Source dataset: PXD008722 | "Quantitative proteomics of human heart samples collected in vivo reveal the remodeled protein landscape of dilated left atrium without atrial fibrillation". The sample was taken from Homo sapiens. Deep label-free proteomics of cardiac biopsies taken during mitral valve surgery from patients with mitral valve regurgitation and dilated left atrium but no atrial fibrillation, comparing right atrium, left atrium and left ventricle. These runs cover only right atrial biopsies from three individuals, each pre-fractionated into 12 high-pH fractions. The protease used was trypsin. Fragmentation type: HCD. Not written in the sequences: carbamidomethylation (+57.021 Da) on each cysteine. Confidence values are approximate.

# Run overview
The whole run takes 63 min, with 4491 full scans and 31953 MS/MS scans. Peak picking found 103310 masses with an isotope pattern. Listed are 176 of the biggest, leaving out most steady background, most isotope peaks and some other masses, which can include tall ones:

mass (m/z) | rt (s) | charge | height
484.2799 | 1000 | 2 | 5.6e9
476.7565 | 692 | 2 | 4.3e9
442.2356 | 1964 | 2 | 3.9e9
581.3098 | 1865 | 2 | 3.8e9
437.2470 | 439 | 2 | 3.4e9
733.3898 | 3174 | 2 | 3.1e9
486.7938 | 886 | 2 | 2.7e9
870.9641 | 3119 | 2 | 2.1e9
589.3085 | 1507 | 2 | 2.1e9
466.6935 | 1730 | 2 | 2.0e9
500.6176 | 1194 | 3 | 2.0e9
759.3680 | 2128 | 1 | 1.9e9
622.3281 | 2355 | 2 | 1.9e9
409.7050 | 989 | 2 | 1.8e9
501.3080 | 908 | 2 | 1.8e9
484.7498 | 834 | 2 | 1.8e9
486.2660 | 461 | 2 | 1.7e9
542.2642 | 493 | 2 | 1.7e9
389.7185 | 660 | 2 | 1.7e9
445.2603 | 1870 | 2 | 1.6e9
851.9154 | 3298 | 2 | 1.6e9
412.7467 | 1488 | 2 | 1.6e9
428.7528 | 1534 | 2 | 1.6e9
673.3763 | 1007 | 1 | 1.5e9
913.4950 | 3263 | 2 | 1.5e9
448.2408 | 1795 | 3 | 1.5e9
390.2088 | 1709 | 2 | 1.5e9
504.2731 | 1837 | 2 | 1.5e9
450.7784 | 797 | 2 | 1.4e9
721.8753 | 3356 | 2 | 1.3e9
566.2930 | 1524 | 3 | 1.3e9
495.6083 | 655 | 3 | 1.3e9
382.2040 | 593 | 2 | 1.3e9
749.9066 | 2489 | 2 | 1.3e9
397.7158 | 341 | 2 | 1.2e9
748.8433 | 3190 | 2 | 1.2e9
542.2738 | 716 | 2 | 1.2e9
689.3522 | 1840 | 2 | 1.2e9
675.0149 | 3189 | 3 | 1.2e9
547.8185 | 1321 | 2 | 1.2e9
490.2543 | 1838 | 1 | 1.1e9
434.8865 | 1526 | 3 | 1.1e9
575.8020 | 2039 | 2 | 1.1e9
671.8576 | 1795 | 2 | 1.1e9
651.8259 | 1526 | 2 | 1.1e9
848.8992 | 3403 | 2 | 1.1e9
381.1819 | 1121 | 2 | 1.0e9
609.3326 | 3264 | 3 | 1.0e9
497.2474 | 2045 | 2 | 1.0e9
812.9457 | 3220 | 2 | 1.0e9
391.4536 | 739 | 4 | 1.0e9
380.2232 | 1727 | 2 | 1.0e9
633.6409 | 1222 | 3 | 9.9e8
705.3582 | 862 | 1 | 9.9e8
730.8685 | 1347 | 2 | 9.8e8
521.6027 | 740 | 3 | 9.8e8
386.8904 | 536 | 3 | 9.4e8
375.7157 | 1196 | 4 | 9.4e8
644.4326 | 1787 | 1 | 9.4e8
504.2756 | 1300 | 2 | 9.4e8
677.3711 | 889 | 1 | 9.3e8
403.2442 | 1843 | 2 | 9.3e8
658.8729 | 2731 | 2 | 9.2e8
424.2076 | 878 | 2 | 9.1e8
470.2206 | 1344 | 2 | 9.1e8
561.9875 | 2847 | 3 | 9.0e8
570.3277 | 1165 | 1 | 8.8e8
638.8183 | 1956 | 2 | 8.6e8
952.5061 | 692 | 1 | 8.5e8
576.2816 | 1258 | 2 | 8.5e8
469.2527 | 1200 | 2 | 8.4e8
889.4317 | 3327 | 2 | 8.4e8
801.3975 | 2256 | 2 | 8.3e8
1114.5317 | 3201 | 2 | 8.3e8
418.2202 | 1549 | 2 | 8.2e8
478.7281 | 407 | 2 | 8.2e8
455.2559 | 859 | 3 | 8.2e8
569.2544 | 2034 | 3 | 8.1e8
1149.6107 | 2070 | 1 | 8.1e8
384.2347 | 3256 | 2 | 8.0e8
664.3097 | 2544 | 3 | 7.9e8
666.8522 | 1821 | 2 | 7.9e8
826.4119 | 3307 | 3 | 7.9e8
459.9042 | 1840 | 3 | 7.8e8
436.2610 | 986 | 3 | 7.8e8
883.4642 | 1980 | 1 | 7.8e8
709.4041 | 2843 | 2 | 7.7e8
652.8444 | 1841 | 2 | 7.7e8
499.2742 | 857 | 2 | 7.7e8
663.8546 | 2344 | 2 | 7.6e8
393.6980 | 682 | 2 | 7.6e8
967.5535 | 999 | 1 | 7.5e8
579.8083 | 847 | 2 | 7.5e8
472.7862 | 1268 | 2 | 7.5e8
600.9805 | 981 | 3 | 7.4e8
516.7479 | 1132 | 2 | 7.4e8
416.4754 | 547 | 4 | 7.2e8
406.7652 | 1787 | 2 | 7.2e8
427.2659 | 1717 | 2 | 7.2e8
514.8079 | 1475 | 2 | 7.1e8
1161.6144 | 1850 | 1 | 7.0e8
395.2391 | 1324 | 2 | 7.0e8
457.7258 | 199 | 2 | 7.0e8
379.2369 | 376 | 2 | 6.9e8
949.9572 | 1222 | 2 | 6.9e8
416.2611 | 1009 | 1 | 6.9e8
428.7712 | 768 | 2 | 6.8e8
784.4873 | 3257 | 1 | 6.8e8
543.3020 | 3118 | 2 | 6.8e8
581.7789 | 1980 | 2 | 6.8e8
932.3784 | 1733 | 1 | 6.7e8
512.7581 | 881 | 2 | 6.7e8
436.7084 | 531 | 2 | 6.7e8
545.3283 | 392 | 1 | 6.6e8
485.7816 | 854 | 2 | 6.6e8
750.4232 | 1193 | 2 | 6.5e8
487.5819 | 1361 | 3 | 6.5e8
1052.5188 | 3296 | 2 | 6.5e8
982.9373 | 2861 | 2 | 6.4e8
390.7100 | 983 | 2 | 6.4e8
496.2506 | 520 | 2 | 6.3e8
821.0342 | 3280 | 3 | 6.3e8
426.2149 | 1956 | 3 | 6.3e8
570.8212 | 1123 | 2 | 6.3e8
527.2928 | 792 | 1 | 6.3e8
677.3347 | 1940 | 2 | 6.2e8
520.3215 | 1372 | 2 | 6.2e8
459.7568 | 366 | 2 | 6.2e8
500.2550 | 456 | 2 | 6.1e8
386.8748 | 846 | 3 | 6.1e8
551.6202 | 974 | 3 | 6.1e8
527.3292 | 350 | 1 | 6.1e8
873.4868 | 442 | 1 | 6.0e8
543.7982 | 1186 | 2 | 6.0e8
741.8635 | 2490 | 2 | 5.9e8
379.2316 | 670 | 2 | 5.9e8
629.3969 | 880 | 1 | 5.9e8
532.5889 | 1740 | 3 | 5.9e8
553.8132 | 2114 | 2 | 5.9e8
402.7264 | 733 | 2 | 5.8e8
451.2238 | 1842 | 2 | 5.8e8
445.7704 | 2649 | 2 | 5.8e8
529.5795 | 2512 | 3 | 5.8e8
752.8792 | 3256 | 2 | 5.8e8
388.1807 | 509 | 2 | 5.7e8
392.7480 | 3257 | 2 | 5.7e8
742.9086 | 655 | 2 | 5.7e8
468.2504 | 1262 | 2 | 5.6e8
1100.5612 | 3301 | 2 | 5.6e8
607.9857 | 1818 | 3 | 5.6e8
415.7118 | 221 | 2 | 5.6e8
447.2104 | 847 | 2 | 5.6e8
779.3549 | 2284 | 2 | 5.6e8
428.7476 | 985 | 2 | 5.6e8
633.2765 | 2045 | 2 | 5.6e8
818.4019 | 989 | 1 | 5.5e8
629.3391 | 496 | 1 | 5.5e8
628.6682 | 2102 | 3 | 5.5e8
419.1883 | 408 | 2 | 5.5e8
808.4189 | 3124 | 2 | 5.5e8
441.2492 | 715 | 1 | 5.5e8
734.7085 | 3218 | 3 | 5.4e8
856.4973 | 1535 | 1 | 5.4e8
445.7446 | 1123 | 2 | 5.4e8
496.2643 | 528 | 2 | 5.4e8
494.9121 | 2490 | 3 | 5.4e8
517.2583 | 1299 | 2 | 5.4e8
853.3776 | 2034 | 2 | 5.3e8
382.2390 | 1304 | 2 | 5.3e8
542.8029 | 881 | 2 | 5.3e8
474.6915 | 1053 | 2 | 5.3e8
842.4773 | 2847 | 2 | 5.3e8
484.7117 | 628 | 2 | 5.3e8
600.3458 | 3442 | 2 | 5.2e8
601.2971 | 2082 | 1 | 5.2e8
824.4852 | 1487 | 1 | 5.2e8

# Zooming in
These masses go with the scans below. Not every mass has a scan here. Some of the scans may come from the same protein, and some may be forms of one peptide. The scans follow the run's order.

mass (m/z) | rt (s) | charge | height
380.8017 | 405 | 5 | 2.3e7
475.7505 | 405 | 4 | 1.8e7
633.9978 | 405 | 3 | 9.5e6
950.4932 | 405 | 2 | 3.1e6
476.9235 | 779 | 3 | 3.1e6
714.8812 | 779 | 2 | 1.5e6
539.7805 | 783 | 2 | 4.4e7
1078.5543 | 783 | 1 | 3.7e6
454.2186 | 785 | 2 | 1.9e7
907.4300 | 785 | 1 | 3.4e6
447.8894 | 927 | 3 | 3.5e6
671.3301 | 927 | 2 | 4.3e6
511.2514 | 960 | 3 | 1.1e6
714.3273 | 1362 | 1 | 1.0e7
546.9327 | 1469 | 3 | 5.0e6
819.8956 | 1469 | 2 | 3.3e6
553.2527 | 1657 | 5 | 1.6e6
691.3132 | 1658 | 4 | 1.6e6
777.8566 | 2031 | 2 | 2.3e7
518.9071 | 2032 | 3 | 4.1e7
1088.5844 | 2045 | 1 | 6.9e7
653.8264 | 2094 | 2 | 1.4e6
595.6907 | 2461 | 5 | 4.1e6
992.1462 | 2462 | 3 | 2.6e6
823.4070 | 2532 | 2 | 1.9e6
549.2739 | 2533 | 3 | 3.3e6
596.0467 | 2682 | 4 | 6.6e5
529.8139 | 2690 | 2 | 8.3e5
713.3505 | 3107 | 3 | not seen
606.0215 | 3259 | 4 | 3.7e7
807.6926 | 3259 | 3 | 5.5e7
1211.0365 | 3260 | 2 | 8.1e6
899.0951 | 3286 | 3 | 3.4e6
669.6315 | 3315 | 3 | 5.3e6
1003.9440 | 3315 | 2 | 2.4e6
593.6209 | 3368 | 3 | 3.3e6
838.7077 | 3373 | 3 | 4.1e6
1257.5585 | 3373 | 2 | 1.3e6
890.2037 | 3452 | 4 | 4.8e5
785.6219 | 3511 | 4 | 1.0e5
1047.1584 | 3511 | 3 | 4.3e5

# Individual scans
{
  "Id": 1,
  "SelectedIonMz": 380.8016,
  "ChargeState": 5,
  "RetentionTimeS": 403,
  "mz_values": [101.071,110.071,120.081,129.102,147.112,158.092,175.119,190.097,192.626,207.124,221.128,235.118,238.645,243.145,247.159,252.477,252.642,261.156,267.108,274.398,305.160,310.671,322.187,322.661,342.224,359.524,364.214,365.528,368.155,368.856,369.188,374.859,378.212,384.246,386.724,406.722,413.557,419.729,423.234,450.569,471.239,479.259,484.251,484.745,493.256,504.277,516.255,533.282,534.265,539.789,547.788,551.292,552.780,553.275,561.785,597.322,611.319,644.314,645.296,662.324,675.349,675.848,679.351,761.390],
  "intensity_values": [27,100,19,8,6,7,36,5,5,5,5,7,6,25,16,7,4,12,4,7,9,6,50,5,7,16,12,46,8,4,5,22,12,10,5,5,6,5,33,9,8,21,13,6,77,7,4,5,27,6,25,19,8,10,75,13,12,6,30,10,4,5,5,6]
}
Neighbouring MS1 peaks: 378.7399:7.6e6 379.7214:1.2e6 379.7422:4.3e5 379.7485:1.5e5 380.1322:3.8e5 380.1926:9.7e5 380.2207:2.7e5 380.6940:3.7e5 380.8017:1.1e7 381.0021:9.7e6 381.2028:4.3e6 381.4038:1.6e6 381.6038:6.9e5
Annotation:
  175.12 y1
  322.19 y2
  423.23 y3
  551.29 y4
  679.35 y5
  384.25 b3
  192.63 b3^2+
  261.16 b4^2+
  378.21 b6^2+
  252.48 b6^3+
  493.26 b8^2+
  561.79 b9^2+
  374.86 b9^3+
  611.32 b10^2+
  675.35 b11^2+
  450.57 b11^3+
  158.09 y1-17
  305.16 y2-17
  533.28 y4-18
  534.27 y4-17
  662.32 y5-17
  761.39 y6-17
  504.28 b4-17
  252.64 b4-17^2+
  419.73 b7-18^2+
  484.25 b8-18^2+
  484.75 b8-17^2+
  552.78 b9-18^2+
  553.28 b9-17^2+
  207.12 int(HP-28)
  235.12 int(HP)
  267.11 int(EH)
  368.16 int(HTE)
  101.07 imm(Q)
  110.07 imm(H)
  120.08 imm(F)
  675.85 b11^2+ isotope
Leading candidate: ARRHPHTEHVQQTFR
Confidence in the match: very high
Source protein: Heat shock protein beta-7 (HSPB7, Q9UBY9)

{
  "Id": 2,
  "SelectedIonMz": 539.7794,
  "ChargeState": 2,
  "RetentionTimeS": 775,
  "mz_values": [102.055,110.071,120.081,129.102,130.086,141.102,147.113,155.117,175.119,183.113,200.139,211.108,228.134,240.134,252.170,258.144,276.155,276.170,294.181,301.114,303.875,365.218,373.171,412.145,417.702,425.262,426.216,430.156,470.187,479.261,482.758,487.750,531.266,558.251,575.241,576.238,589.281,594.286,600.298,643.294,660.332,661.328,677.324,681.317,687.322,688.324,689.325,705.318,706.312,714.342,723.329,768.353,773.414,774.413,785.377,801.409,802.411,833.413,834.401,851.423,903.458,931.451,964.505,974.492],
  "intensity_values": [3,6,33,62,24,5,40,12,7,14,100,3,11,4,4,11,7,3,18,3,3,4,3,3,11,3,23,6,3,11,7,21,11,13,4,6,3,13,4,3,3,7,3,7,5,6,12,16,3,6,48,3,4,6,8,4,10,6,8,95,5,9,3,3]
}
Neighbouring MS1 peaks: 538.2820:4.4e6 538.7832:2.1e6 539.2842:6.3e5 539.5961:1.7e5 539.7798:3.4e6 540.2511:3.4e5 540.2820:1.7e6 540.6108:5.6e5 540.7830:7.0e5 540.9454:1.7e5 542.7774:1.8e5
Annotation:
  147.11 y1
  294.18 y2
  365.22 y3
  479.26 y4
  240.13 y4^2+
  594.29 y5
  723.33 y6
  851.42 y7
  426.22 y7^2+
  964.51 y8
  482.76 y8^2+
  228.13 b2
  600.30 b5
  714.34 b6
  785.38 b7
  129.10 y1-18
  130.09 y1-17
  276.17 y2-18
  705.32 y6-18
  833.41 y7-18
  834.40 y7-17
  417.70 y7-17^2+
  211.11 b2-17
  768.35 b7-17
  200.14 a2
  531.27 prec-17^2+
  258.14 int(KE)
  301.11 int(N[Deamidated]NA)
  373.17 int(KEN[Deamidated])
  430.16 int(EN[Deamidated]NA)
  102.06 imm(E)
  120.08 imm(F)
Leading candidate: NIKEN[Deamidated]NAFK
Confidence in the match: very high
Source protein: Xaa-Pro aminopeptidase 3 (XPNPEP3, Q9NQH7)

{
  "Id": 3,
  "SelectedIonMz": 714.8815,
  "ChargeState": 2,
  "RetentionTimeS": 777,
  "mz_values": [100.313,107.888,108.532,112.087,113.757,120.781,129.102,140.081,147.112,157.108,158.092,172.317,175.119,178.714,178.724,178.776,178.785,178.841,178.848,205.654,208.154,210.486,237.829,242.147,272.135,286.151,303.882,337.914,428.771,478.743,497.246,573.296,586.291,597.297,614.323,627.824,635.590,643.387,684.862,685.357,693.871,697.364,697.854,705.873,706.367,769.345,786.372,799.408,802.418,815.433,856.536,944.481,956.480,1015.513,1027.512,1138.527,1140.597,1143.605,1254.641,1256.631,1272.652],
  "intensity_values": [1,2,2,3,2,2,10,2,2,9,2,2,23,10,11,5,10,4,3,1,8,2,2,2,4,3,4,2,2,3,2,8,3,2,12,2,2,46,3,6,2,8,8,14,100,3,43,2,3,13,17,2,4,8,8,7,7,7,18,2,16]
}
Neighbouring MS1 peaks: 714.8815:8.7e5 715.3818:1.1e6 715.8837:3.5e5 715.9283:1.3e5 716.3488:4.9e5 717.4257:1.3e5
Annotation:
  175.12 y1
  643.39 y6
  815.43 y8
  944.48 y9
  1015.51 y10
  1143.61 y11
  1272.65 y12
  286.15 b2
  614.32 b5
  786.37 b7
  956.48 b9
  478.74 b9^2+
  1027.51 b10
  1140.60 b11
  1254.64 b12
  627.82 b12^2+
  157.11 y1-18
  158.09 y1-17
  272.14 y2-17
  597.30 b5-17
  769.35 b7-17
  705.87 prec-18^2+
  706.37 prec-17^2+
  112.09 imm(R-17)
Leading candidate: REKAEGDVAALNR
Confidence in the match: very high
Source protein: Tropomyosin alpha-4 chain (TPM4, P67936)

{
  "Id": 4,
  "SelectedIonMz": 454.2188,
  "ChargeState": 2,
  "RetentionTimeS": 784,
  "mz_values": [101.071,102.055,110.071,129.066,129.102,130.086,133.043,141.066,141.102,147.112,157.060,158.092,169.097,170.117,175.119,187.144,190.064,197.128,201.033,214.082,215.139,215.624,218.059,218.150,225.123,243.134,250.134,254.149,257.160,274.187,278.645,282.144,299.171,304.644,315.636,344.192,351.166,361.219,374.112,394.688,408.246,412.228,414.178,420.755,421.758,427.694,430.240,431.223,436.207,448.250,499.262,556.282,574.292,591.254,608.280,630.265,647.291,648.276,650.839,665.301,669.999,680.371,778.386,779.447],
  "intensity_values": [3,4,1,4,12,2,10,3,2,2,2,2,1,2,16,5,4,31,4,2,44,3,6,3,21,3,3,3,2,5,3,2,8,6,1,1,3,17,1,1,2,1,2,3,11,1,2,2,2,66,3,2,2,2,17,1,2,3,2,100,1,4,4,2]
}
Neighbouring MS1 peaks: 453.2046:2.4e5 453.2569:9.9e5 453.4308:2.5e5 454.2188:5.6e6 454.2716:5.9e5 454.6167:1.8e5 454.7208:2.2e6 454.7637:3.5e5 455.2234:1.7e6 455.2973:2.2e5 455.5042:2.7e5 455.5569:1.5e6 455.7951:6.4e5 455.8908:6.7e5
Annotation:
  175.12 y1
  274.19 y2
  361.22 y3
  448.25 y4
  608.28 y5
  304.64 y5^2+
  665.30 y6
  778.39 y7
  243.13 b2
  158.09 y1-17
  257.16 y2-17
  344.19 y3-17
  430.24 y4-18
  431.22 y4-17
  215.62 y4-18^2+
  591.25 y5-17
  647.29 y6-18
  648.28 y6-17
  225.12 b2-18
  282.14 b3-18
  102.06 a1
  215.14 a2
  190.06 int(GC-28)
  218.06 int(GC)
  133.04 imm(C(cam))
Leading candidate: ELGCSSVR
Confidence in the match: very high
Source protein: Ketosamine-3-kinase (FN3KRP, Q9HA64)

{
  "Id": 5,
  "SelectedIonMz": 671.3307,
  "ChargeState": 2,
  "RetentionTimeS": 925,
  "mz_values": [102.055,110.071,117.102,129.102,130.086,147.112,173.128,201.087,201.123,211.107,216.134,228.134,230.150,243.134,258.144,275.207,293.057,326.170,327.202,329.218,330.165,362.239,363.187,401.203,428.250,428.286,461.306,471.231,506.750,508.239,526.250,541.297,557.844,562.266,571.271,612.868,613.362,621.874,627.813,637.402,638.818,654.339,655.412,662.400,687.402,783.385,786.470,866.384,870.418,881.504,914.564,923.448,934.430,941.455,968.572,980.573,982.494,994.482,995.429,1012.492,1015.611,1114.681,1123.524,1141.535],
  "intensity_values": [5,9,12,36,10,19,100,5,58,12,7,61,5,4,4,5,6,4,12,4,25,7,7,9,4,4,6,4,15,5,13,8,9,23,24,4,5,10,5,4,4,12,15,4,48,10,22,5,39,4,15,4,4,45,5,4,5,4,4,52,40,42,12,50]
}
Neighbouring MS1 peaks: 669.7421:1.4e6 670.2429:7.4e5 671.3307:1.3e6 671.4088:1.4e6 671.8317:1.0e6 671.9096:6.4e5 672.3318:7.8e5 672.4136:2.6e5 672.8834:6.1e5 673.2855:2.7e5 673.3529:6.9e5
Annotation:
  147.11 y1
  363.19 y3
  526.25 y4
  654.34 y5
  783.39 y6
  870.42 y7
  941.46 y8
  471.23 y8^2+
  1012.49 y9
  506.75 y9^2+
  1141.54 y10
  571.27 y10^2+
  627.81 y11^2+
  201.12 b2
  330.17 b3
  401.20 b4
  129.10 y1-18
  130.09 y1-17
  258.14 y2-18
  508.24 y4-18
  923.45 y8-18
  994.48 y9-18
  1123.52 y10-18
  562.27 y10-18^2+
  173.13 a2
  201.09 int(EA)
  243.13 int(LE)
  102.06 imm(E)
Leading candidate: SLEAASEKYSEK
Confidence in the match: very high
Source protein: Tropomyosin alpha-4 chain (TPM4, P67936)

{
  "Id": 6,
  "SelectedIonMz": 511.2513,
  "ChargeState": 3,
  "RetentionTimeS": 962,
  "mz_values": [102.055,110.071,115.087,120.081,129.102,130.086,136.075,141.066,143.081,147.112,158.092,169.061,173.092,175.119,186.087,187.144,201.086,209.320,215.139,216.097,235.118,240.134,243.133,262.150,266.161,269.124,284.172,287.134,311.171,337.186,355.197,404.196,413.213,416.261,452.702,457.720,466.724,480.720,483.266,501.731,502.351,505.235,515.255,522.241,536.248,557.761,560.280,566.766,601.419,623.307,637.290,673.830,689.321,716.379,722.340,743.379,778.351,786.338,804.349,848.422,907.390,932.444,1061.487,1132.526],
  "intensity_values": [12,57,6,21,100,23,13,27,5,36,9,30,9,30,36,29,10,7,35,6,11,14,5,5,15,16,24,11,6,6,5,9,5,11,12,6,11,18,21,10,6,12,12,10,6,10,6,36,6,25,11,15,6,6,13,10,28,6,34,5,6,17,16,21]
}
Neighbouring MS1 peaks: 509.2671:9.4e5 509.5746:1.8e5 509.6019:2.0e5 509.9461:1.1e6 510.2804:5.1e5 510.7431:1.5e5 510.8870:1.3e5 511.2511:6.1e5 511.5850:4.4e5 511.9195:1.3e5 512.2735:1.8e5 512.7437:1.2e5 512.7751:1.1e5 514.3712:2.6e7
Annotation:
  147.11 y1
  284.17 y2
  413.21 y3
  560.28 y4
  689.32 y5
  804.35 y6
  932.44 y7
  466.72 y7^2+
  1061.49 y8
  1132.53 y9
  566.77 y9^2+
  623.31 y10^2+
  673.83 y11^2+
  186.09 b2
  287.13 b3
  129.10 y1-18
  130.09 y1-17
  266.16 y2-18
  786.34 y6-18
  457.72 y7-18^2+
  522.24 y8-18^2+
  557.76 y9-18^2+
  722.34 y12-17^2+
  169.06 b2-17
  269.12 b3-18
  158.09 a2
  173.09 int(AE-28)
  187.14 int(TL-28)
  201.09 int(AE)
  215.14 int(TL)
  216.10 int(NT)
  102.06 imm(E)
  110.07 imm(H)
  120.08 imm(F)
Leading candidate: ANTLAEKDEFEHK
Confidence in the match: very high
Source protein: Heat shock 70 kDa protein 1A (HSPA1A, P0DMV8)

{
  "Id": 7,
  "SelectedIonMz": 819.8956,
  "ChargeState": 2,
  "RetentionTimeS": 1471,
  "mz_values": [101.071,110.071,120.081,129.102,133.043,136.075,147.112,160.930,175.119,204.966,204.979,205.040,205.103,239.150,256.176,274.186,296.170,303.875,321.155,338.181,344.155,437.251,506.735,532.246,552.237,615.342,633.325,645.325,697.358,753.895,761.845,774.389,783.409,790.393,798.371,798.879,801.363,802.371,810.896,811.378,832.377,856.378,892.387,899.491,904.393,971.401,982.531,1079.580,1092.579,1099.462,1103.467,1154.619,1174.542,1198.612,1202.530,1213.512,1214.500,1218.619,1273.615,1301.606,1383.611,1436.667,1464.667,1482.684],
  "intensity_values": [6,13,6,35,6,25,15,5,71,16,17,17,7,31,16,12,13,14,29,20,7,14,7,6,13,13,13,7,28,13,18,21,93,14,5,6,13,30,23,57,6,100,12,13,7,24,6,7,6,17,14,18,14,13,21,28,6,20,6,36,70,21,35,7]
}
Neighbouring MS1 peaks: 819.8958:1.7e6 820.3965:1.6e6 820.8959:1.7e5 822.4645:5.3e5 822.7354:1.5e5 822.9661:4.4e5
Annotation:
  175.12 y1
  338.18 y2
  437.25 y3
  856.38 y6
  971.40 y7
  1099.46 y8
  1213.51 y9
  1383.61 y11
  256.18 b2
  783.41 b7
  1103.47 b9
  552.24 b9^2+
  1202.53 b10
  1301.61 b11
  1464.67 b12
  321.16 y2-17
  761.85 y12-17^2+
  239.15 b2-17
  296.17 b3-17
  1174.54 a10
  1273.62 a11
  1436.67 a12
  811.38 prec-17^2+
  101.07 imm(Q)
  133.04 imm(C(cam))
  136.08 imm(Y)
Leading candidate: VRGLNQDCCVVYR
Confidence in the match: very high
Source protein: Serine/threonine-protein kinase A-Raf (ARAF, P10398)

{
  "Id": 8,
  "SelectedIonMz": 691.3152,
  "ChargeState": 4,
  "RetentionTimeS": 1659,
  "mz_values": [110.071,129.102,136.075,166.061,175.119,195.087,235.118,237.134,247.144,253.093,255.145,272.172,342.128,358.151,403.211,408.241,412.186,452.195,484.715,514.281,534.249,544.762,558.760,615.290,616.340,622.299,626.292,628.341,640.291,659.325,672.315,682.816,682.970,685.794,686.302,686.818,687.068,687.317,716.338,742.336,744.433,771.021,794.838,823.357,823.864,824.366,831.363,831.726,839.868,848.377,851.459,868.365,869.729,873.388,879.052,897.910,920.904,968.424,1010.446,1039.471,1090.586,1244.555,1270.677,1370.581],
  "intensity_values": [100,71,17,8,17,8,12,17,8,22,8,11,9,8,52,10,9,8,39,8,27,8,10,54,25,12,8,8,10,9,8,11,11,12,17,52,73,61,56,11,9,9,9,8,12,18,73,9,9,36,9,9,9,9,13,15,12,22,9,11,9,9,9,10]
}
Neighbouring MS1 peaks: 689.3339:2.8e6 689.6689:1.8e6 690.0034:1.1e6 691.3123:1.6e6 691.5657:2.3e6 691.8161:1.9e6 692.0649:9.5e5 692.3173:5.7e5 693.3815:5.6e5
Annotation:
  175.12 y1
  272.17 y2
  403.21 y3
  615.29 y5
  716.34 y6
  831.36 y7
  968.42 y8
  484.72 y8^2+
  534.25 y9^2+
  1370.58 y12
  685.79 y12^2+
  742.34 y13^2+
  823.86 y14^2+
  920.90 y16^2+
  771.02 y20^3+
  824.37 y21^3+
  452.20 b3
  686.30 b5
  823.36 b6
  412.19 b6^2+
  558.76 b9^2+
  640.29 b10^2+
  848.38 b14^2+
  897.91 b15^2+
  682.97 b17^3+
  255.15 y2-17
  839.87 b14-17^2+
  195.09 int(GH)
  235.12 int(PH)
  237.13 int(HV)
  253.09 int(HD)
  358.15 int(GHY)
  110.07 imm(H)
  136.08 imm(Y)
Leading candidate: KYCPHHVGHYLGMDVHDTPDMPR
Confidence in the match: very high
Source protein: Xaa-Pro aminopeptidase 3 (XPNPEP3, Q9NQH7)

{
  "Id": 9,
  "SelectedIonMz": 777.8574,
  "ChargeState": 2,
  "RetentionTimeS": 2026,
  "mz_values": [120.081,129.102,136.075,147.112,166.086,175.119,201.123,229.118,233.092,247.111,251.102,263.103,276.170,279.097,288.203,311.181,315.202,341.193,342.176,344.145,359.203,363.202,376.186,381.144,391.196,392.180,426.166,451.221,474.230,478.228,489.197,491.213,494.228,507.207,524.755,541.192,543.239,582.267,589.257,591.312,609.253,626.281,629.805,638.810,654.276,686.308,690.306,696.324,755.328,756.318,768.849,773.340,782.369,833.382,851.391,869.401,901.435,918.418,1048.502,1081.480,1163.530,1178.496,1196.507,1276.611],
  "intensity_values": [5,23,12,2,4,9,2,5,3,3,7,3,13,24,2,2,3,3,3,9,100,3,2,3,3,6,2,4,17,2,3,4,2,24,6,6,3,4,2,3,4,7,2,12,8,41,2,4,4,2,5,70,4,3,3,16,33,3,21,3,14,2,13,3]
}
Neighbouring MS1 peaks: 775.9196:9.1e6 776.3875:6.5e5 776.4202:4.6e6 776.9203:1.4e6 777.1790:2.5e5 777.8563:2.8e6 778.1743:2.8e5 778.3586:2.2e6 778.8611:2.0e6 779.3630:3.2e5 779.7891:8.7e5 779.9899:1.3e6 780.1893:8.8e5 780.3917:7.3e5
Annotation:
  175.12 y1
  359.20 y3
  474.23 y4
  589.26 y5
  686.31 y6
  773.34 y7
  901.44 y8
  451.22 y8^2+
  1048.50 y9
  524.76 y9^2+
  1163.53 y10
  582.27 y10^2+
  1276.61 y11
  638.81 y11^2+
  696.32 y12^2+
  279.10 b2
  392.18 b3
  507.21 b4
  654.28 b5
  782.37 b6
  869.40 b7
  1081.48 b9
  1196.51 b10
  341.19 y3-18
  342.18 y3-17
  755.33 y7-18
  756.32 y7-17
  629.81 y11-18^2+
  489.20 b4-18
  851.39 b7-18
  1178.50 b10-18
  251.10 a2
  626.28 a5
  768.85 prec-18^2+
  201.12 int(DL-28)
  229.12 int(DL)
  263.10 int(DF)
  276.17 int(FK)
  344.15 int(DLD)
  363.20 int(FKS)
  376.19 int(LDF)
  391.20 int(DFK)
  478.23 int(DFKS)
  491.21 int(DLDF)
  120.08 imm(F)
  136.08 imm(Y)
Leading candidate: YDLDFKSPDDPSR
Confidence in the match: very high
Source protein: Alpha-enolase (ENO1, P06733)

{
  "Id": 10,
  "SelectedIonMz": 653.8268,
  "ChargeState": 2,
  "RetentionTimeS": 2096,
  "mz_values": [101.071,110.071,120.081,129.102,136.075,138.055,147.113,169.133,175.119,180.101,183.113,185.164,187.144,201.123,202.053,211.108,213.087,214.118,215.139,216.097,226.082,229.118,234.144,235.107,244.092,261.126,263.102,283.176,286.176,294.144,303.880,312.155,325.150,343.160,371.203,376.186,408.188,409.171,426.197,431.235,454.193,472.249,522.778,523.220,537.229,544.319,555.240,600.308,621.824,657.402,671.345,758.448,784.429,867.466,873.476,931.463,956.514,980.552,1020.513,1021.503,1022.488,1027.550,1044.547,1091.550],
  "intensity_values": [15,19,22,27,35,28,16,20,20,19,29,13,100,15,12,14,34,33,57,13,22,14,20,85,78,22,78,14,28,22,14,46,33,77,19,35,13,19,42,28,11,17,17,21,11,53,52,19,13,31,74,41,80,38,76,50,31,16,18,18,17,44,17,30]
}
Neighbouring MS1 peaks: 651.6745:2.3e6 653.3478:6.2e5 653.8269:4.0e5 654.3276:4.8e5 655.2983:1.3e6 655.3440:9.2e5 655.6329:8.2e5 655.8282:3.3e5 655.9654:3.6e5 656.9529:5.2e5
Annotation:
  147.11 y1
  234.14 y2
  371.20 y3
  472.25 y4
  600.31 y5
  671.35 y6
  784.43 y7
  931.46 y8
  1044.55 y9
  522.78 y9^2+
  263.10 b2
  376.19 b3
  523.22 b4
  129.10 y1-18
  867.47 y8-64
  980.55 y9-64
  235.11 a2
  621.82 prec-64^2+
  101.07 imm(Q)
  110.07 imm(H)
  120.08 imm(F)
Leading candidate: DFLM[Oxidation]LAQTHSK
Confidence in the match: very high
Source protein: Oxysterol-binding protein 1 (OSBP, P22059)

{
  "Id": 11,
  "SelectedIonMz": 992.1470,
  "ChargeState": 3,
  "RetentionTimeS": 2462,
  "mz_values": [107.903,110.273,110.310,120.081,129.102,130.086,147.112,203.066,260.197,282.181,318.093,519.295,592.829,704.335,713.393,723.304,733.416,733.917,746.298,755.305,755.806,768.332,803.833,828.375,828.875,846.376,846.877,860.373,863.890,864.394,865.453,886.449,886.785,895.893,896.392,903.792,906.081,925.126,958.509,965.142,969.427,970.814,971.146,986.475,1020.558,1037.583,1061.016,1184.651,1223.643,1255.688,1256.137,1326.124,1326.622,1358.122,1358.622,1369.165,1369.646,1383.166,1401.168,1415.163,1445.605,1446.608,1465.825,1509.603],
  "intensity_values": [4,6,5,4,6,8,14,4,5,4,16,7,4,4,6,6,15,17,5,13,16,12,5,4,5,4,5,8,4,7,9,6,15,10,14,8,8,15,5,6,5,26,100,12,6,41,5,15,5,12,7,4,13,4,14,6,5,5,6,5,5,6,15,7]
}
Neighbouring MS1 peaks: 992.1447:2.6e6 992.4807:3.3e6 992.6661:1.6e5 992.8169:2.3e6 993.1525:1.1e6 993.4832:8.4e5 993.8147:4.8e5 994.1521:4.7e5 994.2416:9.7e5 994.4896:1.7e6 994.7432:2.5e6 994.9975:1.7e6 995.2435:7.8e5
Annotation:
  147.11 y1
  260.20 y2
  713.39 y8
  1037.58 y11
  519.30 y11^2+
  1184.65 y12
  592.83 y12^2+
  1255.69 y13
  1465.83 y15
  733.42 y15^2+
  958.51 y19^2+
  886.45 y25^3+
  203.07 b2
  318.09 b3
  1509.60 b13
  755.31 b13^2+
  803.83 b14^2+
  860.37 b15^2+
  895.89 b16^2+
  969.43 b17^2+
  1358.12 b26^2+
  129.10 y1-18
  130.09 y1-17
  1020.56 y11-17
  1445.61 b13-64
  746.30 b13-18^2+
  970.81 prec-64^3+
  986.48 prec-17^3+
  282.18 int(PLA)
  120.08 imm(F)
  733.92 y15^2+ isotope
  755.81 b13^2+ isotope
  886.79 y25^3+ isotope
  896.39 b16^2+ isotope
  1446.61 b13-64 isotope
Leading candidate: SDDFGSFM[Oxidation]RPHSEPLAFPARPGGAGNIK
Confidence in the match: high
Source protein: Heat shock protein beta-7 (HSPB7, Q9UBY9)

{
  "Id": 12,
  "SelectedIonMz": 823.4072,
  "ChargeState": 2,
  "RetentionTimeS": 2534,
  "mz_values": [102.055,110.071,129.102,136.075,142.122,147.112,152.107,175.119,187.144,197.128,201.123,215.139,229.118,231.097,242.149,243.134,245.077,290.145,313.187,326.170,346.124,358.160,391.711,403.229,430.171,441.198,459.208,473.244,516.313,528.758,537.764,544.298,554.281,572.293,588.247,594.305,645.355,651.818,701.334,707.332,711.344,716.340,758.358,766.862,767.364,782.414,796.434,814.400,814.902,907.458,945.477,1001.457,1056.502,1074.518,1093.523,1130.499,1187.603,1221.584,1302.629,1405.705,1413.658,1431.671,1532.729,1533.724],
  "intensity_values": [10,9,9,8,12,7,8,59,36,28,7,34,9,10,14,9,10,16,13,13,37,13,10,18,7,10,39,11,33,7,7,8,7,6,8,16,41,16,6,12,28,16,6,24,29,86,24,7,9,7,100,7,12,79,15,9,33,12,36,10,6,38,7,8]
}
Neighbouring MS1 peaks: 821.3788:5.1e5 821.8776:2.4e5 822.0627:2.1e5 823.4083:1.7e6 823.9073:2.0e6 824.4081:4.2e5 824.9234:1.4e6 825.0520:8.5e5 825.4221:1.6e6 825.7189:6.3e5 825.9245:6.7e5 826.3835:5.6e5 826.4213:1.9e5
Annotation:
  175.12 y1
  290.15 y2
  403.23 y3
  516.31 y4
  645.36 y5
  782.41 y6
  391.71 y6^2+
  945.48 y7
  473.24 y7^2+
  1074.52 y8
  537.76 y8^2+
  1187.60 y9
  594.31 y9^2+
  1302.63 y10
  651.82 y10^2+
  1431.67 y11
  716.34 y11^2+
  1532.73 y12
  766.86 y12^2+
  215.14 b2
  459.21 b4
  572.29 b5
  701.33 b6
  1001.46 b8
  1130.50 b9
  1056.50 y8-18
  528.76 y8-18^2+
  1413.66 y11-18
  707.33 y11-18^2+
  197.13 b2-18
  326.17 b3-18
  441.20 b4-18
  554.28 b5-18
  187.14 a2
  544.30 a5
  814.40 prec-18^2+
  201.12 int(DL-28)
  229.12 int(DL)
  231.10 int(TE)
  243.13 int(LE)
  245.08 int(ED)
  346.12 int(TED)
  358.16 int(EDL)
  430.17 int(EYH)
  102.06 imm(E)
  110.07 imm(H)
  136.08 imm(Y)
  767.36 y12^2+ isotope
  814.90 prec-18^2+ isotope
  1533.72 y12 isotope
Leading candidate: LTEDLEYHELLDR
Confidence in the match: very high
Source protein: Oxysterol-binding protein 1 (OSBP, P22059)

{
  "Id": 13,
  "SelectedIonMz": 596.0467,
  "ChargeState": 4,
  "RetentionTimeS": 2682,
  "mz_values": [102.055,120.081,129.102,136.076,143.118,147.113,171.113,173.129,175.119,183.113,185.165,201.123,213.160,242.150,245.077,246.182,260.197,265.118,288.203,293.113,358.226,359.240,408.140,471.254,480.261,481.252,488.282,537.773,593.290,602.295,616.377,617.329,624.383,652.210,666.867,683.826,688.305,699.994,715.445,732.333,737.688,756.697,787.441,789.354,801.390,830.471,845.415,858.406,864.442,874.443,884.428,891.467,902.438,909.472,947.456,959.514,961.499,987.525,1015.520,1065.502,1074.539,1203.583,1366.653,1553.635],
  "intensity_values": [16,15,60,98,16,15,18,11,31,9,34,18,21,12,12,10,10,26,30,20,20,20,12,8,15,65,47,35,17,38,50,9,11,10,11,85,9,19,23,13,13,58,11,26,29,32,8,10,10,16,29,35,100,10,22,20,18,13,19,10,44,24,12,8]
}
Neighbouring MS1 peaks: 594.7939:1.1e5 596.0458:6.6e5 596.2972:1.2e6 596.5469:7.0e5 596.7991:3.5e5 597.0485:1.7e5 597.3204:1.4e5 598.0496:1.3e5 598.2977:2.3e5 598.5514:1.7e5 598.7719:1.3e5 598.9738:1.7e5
Annotation:
  175.12 y1
  288.20 y2
  359.24 y3
  488.28 y4
  616.38 y5
  715.45 y6
  358.23 y6^2+
  830.47 y7
  959.51 y8
  480.26 y8^2+
  1074.54 y9
  537.77 y9^2+
  1203.58 y10
  602.30 y10^2+
  1366.65 y11
  683.83 y11^2+
  699.99 y17^3+
  737.69 y18^3+
  756.70 y19^3+
  171.11 b2
  801.39 b7
  902.44 b8
  1015.52 b9
  947.46 b16^2+
  471.25 y4-17
  593.29 y10-18^2+
  884.43 b8-18
  143.12 a2
  874.44 a8
  987.53 a9
  245.08 int(ED)
  265.12 int(YE-28)
  293.11 int(YE)
  408.14 int(YED)
  102.06 imm(E)
  136.08 imm(Y)
Leading candidate: LGLMRDDTIYEDEDVKEAIR
Confidence in the match: very high
Source protein: Cytochrome b-c1 complex subunit 7 (UQCRB, P14927)

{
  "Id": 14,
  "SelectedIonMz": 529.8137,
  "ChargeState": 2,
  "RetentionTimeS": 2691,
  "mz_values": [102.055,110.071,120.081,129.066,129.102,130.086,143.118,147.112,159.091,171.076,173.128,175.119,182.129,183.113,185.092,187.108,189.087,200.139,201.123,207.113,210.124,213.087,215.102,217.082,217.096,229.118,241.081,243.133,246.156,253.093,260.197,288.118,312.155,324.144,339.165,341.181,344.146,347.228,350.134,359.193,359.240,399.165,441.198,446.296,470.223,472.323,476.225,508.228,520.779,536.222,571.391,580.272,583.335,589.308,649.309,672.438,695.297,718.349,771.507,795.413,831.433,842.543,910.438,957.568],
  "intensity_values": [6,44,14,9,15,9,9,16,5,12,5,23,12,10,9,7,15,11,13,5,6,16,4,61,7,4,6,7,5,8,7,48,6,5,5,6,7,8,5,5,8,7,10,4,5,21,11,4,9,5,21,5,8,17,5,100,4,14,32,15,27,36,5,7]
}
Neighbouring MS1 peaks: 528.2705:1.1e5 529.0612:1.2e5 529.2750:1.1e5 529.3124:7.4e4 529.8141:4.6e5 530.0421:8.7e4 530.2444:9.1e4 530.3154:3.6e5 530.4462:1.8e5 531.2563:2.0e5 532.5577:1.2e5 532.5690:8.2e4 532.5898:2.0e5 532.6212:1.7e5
Annotation:
  175.12 y1
  246.16 y2
  359.24 y3
  472.32 y4
  571.39 y5
  672.44 y6
  771.51 y7
  842.54 y8
  957.57 y9
  217.08 b2
  288.12 b3
  470.22 b5-18
  189.09 a2
  173.13 int(VT-28)
  183.11 int(VT-18)
  201.12 int(VT)
Leading candidate: TDAVTVLLAR
Confidence in the match: very high
Source protein: Protein WWC3 (WWC3, Q9ULE0)

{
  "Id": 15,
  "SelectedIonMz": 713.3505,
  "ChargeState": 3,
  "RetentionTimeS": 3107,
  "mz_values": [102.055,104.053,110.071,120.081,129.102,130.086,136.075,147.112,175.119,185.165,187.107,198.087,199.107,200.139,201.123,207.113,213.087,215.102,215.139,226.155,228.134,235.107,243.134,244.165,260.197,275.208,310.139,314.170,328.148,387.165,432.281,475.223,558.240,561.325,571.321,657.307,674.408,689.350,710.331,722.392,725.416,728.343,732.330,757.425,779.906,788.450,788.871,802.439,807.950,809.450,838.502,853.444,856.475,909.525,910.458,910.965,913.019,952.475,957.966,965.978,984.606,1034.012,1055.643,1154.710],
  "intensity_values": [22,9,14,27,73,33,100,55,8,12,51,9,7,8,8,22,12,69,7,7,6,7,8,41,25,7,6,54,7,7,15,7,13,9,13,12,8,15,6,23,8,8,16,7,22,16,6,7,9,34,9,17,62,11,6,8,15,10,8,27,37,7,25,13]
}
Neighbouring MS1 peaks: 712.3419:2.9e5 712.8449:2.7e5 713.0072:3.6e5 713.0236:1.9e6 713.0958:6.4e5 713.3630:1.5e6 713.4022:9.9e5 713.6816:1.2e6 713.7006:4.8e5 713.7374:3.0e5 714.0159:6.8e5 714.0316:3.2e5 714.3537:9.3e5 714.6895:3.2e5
Annotation:
  147.11 y1
  260.20 y2
  432.28 y4
  561.33 y5
  674.41 y6
  788.45 y7
  722.39 y13^2+
  779.91 y14^2+
  853.44 y15^2+
  952.48 y17^2+
  1034.01 y18^2+
  235.11 b2
  129.10 y1-18
  130.09 y1-17
  207.11 a2
  102.06 imm(E)
  120.08 imm(F)
  136.08 imm(Y)
Leading candidate: AYTN[Ammonia-loss]FDAERDALNIETAIK
Confidence in the match: moderate
Source protein: Annexin A2 (ANXA2, P07355) (or a close relative), if the peptide is right

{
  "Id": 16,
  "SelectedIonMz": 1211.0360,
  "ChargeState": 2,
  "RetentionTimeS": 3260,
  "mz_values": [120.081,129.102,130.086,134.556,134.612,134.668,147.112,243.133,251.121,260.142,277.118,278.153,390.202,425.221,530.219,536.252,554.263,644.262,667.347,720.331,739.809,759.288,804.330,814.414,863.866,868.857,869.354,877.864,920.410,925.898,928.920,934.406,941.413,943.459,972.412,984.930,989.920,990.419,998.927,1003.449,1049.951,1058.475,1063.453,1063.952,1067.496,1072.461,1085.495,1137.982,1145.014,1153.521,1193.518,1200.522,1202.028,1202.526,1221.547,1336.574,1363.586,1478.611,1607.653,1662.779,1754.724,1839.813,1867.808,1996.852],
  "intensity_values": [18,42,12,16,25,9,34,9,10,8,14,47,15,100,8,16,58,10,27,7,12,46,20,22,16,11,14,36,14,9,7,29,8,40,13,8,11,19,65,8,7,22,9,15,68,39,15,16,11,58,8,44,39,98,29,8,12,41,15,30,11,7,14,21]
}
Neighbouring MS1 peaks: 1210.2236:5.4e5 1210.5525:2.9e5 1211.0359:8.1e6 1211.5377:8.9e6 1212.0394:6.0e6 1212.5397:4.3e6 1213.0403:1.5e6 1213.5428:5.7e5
Annotation:
  147.11 y1
  278.15 y2
  425.22 y3
  554.26 y4
  667.35 y5
  814.41 y6
  943.46 y7
  1058.48 y8
  1221.55 y9
  1336.57 y10
  1662.78 y13
  1003.45 y16^2+
  1067.50 y17^2+
  1153.52 y19^2+
  530.22 b5
  644.26 b6
  759.29 b7
  972.41 b9
  1085.50 b10
  1200.52 b11
  1363.59 b12
  1478.61 b13
  739.81 b13^2+
  1607.65 b14
  804.33 b14^2+
  1754.72 b15
  877.86 b15^2+
  1867.81 b16
  934.41 b16^2+
  1996.85 b17
  998.93 b17^2+
  1072.46 b18^2+
  1137.98 b19^2+
  129.10 y1-18
  130.09 y1-17
  260.14 y2-18
  536.25 y4-18
  1145.01 y19-17^2+
  868.86 b15-18^2+
  869.35 b15-17^2+
  925.90 b16-17^2+
  989.92 b17-18^2+
  990.42 b17-17^2+
  1063.45 b18-18^2+
  1063.95 b18-17^2+
  1839.81 a16
  1202.03 prec-18^2+
  1202.53 prec-17^2+
  243.13 int(LE)
  277.12 int(EF)
  390.20 int(EFL)
  120.08 imm(F)
Leading candidate: DGDKNNDGRIDYDEFLEFMK
Confidence in the match: very high
Source protein: Troponin C, slow skeletal and cardiac muscles (TNNC1, P63316)

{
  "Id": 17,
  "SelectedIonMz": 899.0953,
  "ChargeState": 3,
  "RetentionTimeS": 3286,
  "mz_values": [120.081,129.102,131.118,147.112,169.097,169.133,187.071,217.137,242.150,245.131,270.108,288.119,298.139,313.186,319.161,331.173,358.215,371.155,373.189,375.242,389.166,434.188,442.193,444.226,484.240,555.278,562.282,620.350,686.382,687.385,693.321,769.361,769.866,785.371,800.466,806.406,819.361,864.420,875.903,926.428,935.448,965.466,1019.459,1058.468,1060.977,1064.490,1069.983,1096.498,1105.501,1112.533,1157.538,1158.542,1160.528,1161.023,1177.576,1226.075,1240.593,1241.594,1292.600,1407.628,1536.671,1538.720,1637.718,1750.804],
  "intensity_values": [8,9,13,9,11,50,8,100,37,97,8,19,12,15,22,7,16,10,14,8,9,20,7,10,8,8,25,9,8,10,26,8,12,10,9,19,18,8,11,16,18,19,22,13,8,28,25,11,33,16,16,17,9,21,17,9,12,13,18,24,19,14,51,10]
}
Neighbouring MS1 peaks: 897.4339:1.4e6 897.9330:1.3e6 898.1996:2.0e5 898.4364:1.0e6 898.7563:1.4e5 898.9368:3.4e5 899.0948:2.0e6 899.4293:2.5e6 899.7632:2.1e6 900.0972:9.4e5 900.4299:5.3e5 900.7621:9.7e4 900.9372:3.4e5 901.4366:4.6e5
Annotation:
  147.11 y1
  319.16 y3
  434.19 y4
  562.28 y5
  693.32 y6
  806.41 y7
  935.45 y8
  1064.49 y9
  1177.58 y10
  1292.60 y11
  1407.63 y12
  1536.67 y13
  1637.72 y14
  819.36 y14^2+
  1750.80 y15
  875.90 y15^2+
  926.43 y16^2+
  1019.46 y18^2+
  1069.98 y19^2+
  1105.50 y20^2+
  1226.08 y22^2+
  245.13 b2
  358.22 b3
  129.10 y1-18
  1060.98 y19-18^2+
  1096.50 y20-18^2+
  1161.02 y21-17^2+
  217.14 a2
  187.07 int(GE)
  242.15 int(LQ)
  270.11 int(TGE-18)
  288.12 int(TGE)
  313.19 int(LQA)
  373.19 int(MLQ)
  389.17 int(TGET)
  444.23 int(MLQA)
Leading candidate: IMLQATGETITEDDIEELMKDGDK
Confidence in the match: very high
Source protein: Troponin C, slow skeletal and cardiac muscles (TNNC1, P63316)

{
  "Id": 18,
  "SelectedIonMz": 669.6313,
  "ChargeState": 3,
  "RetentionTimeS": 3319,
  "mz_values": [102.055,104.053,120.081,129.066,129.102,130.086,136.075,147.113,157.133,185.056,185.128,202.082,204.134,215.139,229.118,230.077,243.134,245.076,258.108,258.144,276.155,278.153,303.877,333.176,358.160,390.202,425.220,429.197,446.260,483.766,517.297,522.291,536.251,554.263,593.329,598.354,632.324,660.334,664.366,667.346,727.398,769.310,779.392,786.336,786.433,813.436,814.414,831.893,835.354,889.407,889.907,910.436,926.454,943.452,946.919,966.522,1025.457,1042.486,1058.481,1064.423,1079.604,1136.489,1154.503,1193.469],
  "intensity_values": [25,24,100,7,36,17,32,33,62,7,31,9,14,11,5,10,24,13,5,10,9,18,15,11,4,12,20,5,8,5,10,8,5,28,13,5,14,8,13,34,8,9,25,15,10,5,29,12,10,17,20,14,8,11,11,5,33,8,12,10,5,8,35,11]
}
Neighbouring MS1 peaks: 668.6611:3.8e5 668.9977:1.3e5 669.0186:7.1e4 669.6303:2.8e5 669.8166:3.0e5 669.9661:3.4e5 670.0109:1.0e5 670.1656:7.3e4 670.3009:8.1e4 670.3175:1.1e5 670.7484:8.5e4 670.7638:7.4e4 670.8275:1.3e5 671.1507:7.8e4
Relative to scan 16, the neutral mass is about 414.19 Da lighter. Shared peaks include that scan's y1, y2, y3, y4, y5, y6, y7 and y8. Moved by the same mass: that scan's b6 to 230.08 (b2 here), b11 to 786.34 (b7 here), b13 to 1064.42 (b9 here), b14 to 1193.47 (b10 here).
Annotation:
  147.11 y1
  278.15 y2
  425.22 y3
  554.26 y4
  667.35 y5
  814.41 y6
  943.45 y7
  1058.48 y8
  831.89 y13^2+
  889.41 y14^2+
  946.92 y15^2+
  230.08 b2
  786.34 b7
  1064.42 b9
  1193.47 b10
  129.10 y1-18
  130.09 y1-17
  536.25 y4-18
  769.31 b7-17
  202.08 a2
  215.14 int(LE-28)
  229.12 int(ID)
  243.13 int(LE)
  245.08 int(DE)
  390.20 int(EFL)
  102.06 imm(E)
  104.05 imm(M)
  120.08 imm(F)
  136.08 imm(Y)
  889.91 y14^2+ isotope
Leading candidate: NN[Deamidated]DGRIDYDEFLEFMK
Confidence in the match: high
Alternatives: N[Deamidated]NDGRIDYDEFLEFMK - very low
Source protein: Troponin C, slow skeletal and cardiac muscles (TNNC1, P63316)

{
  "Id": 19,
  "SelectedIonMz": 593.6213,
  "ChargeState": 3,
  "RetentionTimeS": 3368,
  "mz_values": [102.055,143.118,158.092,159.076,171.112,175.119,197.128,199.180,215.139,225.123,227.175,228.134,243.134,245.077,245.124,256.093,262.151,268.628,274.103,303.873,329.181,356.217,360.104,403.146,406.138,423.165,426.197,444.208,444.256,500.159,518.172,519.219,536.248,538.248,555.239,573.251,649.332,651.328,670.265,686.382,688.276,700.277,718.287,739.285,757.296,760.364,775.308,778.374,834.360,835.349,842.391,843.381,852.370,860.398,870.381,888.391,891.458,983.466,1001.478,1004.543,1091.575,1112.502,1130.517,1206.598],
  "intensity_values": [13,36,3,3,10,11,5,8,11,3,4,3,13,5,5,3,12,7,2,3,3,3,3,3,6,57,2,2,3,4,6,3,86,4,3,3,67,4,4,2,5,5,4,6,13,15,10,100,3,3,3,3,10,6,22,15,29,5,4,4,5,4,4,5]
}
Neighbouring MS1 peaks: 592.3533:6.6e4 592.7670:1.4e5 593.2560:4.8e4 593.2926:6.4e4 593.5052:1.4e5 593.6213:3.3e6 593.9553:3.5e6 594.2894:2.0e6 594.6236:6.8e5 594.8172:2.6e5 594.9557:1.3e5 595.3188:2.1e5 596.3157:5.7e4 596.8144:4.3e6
Annotation: none made
Leading candidate: no peptide assigned

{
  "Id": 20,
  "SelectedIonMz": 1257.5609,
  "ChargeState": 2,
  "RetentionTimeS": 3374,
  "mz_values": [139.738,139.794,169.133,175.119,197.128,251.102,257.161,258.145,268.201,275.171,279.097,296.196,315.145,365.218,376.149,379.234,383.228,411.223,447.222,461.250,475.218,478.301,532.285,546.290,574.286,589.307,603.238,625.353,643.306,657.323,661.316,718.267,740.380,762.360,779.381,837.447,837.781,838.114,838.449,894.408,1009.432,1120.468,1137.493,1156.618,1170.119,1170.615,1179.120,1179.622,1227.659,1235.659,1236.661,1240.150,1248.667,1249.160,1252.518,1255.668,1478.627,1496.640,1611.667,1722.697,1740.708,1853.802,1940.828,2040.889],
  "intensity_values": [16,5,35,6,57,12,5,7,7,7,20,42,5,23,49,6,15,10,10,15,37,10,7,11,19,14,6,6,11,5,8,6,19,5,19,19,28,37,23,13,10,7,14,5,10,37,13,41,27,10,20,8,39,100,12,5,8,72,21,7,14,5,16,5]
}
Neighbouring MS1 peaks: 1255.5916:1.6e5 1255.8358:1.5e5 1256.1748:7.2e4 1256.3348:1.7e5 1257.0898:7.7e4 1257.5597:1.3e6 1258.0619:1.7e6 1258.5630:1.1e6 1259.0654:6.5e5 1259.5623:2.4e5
Annotation:
  275.17 y2
  461.25 y3
  532.29 y4
  589.31 y5
  779.38 y6
  894.41 y7
  1009.43 y8
  1137.49 y9
  1252.52 y10
  1496.64 y12
  1611.67 y13
  1740.71 y14
  1853.80 y15
  1940.83 y16
  279.10 b2
  376.15 b3
  475.22 b4
  574.29 b5
  661.32 b6
  257.16 y2-18
  258.15 y2-17
  762.36 y6-17
  1120.47 y9-17
  1478.63 y12-18
  1722.70 y14-18
  643.31 b6-18
  251.10 a2
  447.22 a4
  546.29 a5
  296.20 int(PVV)
  315.15 int(GAW)
  383.23 int(PVVS)
  603.24 int(PFDQD)
  625.35 int(PVVSIE)
  718.27 int(PFDQDD)
Leading candidate: DYPVVSIEDPFDQDDW[Trp->Kynurenin]GAWQK
Confidence in the match: high
Source protein: Alpha-enolase (ENO1, P06733)

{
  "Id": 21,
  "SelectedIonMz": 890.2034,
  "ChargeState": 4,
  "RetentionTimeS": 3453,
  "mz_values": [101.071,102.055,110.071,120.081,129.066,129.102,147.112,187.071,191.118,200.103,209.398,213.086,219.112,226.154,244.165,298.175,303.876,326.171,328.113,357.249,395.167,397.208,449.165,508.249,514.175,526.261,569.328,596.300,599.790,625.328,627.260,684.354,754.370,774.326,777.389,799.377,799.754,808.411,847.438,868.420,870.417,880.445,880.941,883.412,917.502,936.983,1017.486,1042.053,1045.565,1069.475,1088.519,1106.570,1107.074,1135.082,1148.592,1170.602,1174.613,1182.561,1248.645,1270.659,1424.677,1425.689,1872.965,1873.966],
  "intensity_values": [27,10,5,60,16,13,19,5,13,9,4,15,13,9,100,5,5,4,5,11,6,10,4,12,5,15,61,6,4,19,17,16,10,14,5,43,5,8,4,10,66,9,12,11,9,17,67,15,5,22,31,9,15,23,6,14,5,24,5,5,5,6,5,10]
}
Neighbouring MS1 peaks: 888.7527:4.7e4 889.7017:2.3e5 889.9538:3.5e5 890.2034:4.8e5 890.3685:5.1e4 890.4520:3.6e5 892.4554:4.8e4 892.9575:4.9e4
Annotation:
  147.11 y1
  244.17 y2
  357.25 y3
  569.33 y5
  684.35 y6
  799.38 y7
  870.42 y8
  1017.49 y9
  1088.52 y10
  526.26 b7
  625.33 b8
  754.37 b9
  883.41 b10
  1069.48 b12
  1182.56 b13
  1424.68 b15
  880.45 b18^2+
  1872.97 b19
  936.98 b19^2+
  1042.05 b21^2+
  1106.57 b22^2+
  1135.08 b23^2+
  1170.60 b24^2+
  129.10 y1-18
  226.15 y2-18
  599.79 y11-18^2+
  395.17 b6-18
  508.25 b7-18
  129.07 int(GA)
  187.07 int(EG)
  191.12 int(AF-28)
  200.10 int(AQ)
  213.09 int(DP)
  219.11 int(AF)
  326.17 int(PDI)
  328.11 int(DDP)
  397.21 int(PLEG)
  449.17 int(FADD)
  596.30 int(PLEGAQ)
  101.07 imm(Q)
  102.06 imm(E)
  110.07 imm(H)
  120.08 imm(F)
  880.94 b18^2+ isotope
  1107.07 b22^2+ isotope
  1425.69 b15 isotope
  1873.97 b19 isotope
Leading candidate: SGPGGGLVEEGELIEVVHLPLEGAQAFADDPDIPK at M+2
Confidence in the match: very high
Source protein: Uridine diphosphate glucose pyrophosphatase NUDT14 (NUDT14, O95848)

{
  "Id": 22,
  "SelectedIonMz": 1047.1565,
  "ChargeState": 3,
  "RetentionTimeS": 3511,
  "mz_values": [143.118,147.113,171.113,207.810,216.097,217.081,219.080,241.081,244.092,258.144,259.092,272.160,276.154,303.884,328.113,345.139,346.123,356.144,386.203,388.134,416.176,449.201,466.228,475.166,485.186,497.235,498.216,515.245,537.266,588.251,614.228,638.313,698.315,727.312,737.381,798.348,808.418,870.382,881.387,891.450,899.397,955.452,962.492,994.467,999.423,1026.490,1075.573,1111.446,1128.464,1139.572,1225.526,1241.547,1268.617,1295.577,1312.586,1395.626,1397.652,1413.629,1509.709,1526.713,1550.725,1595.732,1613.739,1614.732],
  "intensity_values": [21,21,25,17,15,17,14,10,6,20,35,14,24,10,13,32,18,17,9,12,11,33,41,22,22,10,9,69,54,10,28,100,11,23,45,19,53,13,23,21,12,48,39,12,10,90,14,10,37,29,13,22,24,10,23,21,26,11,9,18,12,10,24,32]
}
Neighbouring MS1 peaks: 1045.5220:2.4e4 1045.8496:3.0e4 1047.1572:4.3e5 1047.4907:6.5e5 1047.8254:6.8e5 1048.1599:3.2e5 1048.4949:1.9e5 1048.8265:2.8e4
Annotation:
  147.11 y1
  276.15 y2
  466.23 y3
  537.27 y4
  638.31 y5
  737.38 y6
  808.42 y7
  955.45 y8
  1026.49 y9
  1139.57 y10
  1268.62 y11
  1397.65 y12
  171.11 b2
  272.16 b3
  386.20 b4
  515.25 b5
  870.38 b8
  999.42 b9
  1128.46 b10
  1241.55 b11
  1312.59 b12
  1413.63 b13
  1526.71 b14
  1613.74 b15
  258.14 y2-18
  449.20 y3-17
  891.45 y8-64
  962.49 y9-64
  1075.57 y10-64
  497.24 b5-18
  498.22 b5-17
  1111.45 b10-17
  1395.63 b13-18
  1595.73 b15-18
  143.12 a2
  216.10 int(TN)
  217.08 int(SE)
  219.08 int(AM[Oxidation])
  241.08 int(EE-18)
  244.09 int(NE)
  259.09 int(EE)
  328.11 int(SEE-18)
  345.14 int(TNE)
  346.12 int(SEE)
  356.14 int(EPE)
  388.13 int(EEE)
  475.17 int(SEEE)
  485.19 int(EPEE)
  614.23 int(PEEEE)
  727.31 int(PEEEEL)
  1614.73 b15 isotope
Leading candidate: AVTNEPEEEELATLSEEEIAM[Oxidation]AVTAW[Trp->Kynurenin]EK
Confidence in the match: high
Source protein: Methionine--tRNA ligase, cytoplasmic (MARS1, P56192)

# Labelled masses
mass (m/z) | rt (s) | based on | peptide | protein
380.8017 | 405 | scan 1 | ARRHPHTEHVQQTFR | HSPB7
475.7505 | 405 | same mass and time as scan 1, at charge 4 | ARRHPHTEHVQQTFR | HSPB7
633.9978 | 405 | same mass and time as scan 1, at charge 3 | ARRHPHTEHVQQTFR | HSPB7
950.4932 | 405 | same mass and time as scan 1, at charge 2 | ARRHPHTEHVQQTFR | HSPB7
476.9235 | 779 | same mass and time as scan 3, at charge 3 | REKAEGDVAALNR | TPM4
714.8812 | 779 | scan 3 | REKAEGDVAALNR | TPM4
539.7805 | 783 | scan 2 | NIKEN[Deamidated]NAFK | XPNPEP3
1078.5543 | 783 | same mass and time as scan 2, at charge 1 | NIKEN[Deamidated]NAFK | XPNPEP3
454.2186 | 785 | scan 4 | ELGCSSVR | FN3KRP
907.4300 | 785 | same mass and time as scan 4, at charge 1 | ELGCSSVR | FN3KRP
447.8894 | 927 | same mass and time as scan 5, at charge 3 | SLEAASEKYSEK | TPM4
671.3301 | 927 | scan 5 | SLEAASEKYSEK | TPM4
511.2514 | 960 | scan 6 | ANTLAEKDEFEHK | HSPA1A
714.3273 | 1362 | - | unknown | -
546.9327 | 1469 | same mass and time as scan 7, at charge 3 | VRGLNQDCCVVYR | ARAF
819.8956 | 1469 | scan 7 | VRGLNQDCCVVYR | ARAF
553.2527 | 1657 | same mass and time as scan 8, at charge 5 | KYCPHHVGHYLGMDVHDTPDMPR | XPNPEP3
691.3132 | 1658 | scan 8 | KYCPHHVGHYLGMDVHDTPDMPR | XPNPEP3
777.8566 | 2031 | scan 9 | YDLDFKSPDDPSR | ENO1
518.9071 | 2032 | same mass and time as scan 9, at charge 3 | YDLDFKSPDDPSR | ENO1
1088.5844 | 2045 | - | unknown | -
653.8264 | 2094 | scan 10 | DFLM[Oxidation]LAQTHSK | OSBP
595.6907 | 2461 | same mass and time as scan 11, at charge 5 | SDDFGSFM[Oxidation]RPHSEPLAFPARPGGAGNIK | HSPB7
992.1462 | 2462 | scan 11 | SDDFGSFM[Oxidation]RPHSEPLAFPARPGGAGNIK | HSPB7
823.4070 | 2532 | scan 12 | LTEDLEYHELLDR | OSBP
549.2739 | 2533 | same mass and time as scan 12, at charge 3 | LTEDLEYHELLDR | OSBP
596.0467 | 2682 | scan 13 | LGLMRDDTIYEDEDVKEAIR | UQCRB
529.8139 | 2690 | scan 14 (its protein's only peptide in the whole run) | TDAVTVLLAR | WWC3 (rests on one peptide)
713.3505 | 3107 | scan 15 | AYTN[Ammonia-loss]FDAERDALNIETAIK (uncertain) | ANXA2 (or a close relative), if the peptide is right
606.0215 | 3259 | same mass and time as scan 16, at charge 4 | DGDKNNDGRIDYDEFLEFMK | TNNC1
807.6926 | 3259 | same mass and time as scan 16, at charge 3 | DGDKNNDGRIDYDEFLEFMK | TNNC1
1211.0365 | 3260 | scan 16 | DGDKNNDGRIDYDEFLEFMK | TNNC1
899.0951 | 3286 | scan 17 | IMLQATGETITEDDIEELMKDGDK | TNNC1
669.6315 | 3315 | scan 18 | NN[Deamidated]DGRIDYDEFLEFMK (site uncertain) | TNNC1
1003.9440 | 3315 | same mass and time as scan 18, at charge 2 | NN[Deamidated]DGRIDYDEFLEFMK (site uncertain) | TNNC1
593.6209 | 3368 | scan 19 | unknown | -
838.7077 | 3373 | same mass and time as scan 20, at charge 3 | DYPVVSIEDPFDQDDW[Trp->Kynurenin]GAWQK | ENO1
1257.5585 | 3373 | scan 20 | DYPVVSIEDPFDQDDW[Trp->Kynurenin]GAWQK | ENO1
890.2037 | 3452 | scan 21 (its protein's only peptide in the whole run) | SGPGGGLVEEGELIEVVHLPLEGAQAFADDPDIPK at M+2 | NUDT14 (rests on one peptide)
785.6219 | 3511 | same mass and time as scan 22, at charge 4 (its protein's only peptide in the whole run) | AVTNEPEEEELATLSEEEIAM[Oxidation]AVTAW[Trp->Kynurenin]EK | MARS1 (rests on one peptide)
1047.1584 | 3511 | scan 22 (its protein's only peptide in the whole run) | AVTNEPEEEELATLSEEEIAM[Oxidation]AVTAW[Trp->Kynurenin]EK | MARS1 (rests on one peptide)

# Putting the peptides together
- Scans 1 and 11: 2 peptides of Heat shock protein beta-7 (HSPB7, Q9UBY9). These scans cover residues 49-76 and 151-165 of its 170 residues.
- Scans 2 and 8: 2 peptides of Xaa-Pro aminopeptidase 3 (XPNPEP3, Q9NQH7). These scans cover residues 404-412 and 416-438 of its 507 residues.
- Scans 3 and 5: 2 peptides of Tropomyosin alpha-4 chain (TPM4, P67936). These scans cover residues 42-54 and 170-181 of its 248 residues.
- Scans 9 and 20: 2 peptides of Alpha-enolase (ENO1, P06733). These scans cover residues 257-269 and 286-306 of its 434 residues.
- Scans 10 and 12: 2 peptides of Oxysterol-binding protein 1 (OSBP, P22059). These scans cover residues 278-288 and 450-462 of its 807 residues.
- Scans 16, 17 and 18: 3 peptides of Troponin C, slow skeletal and cardiac muscles (TNNC1, P63316). These scans cover residues 119-158 of its 161 residues.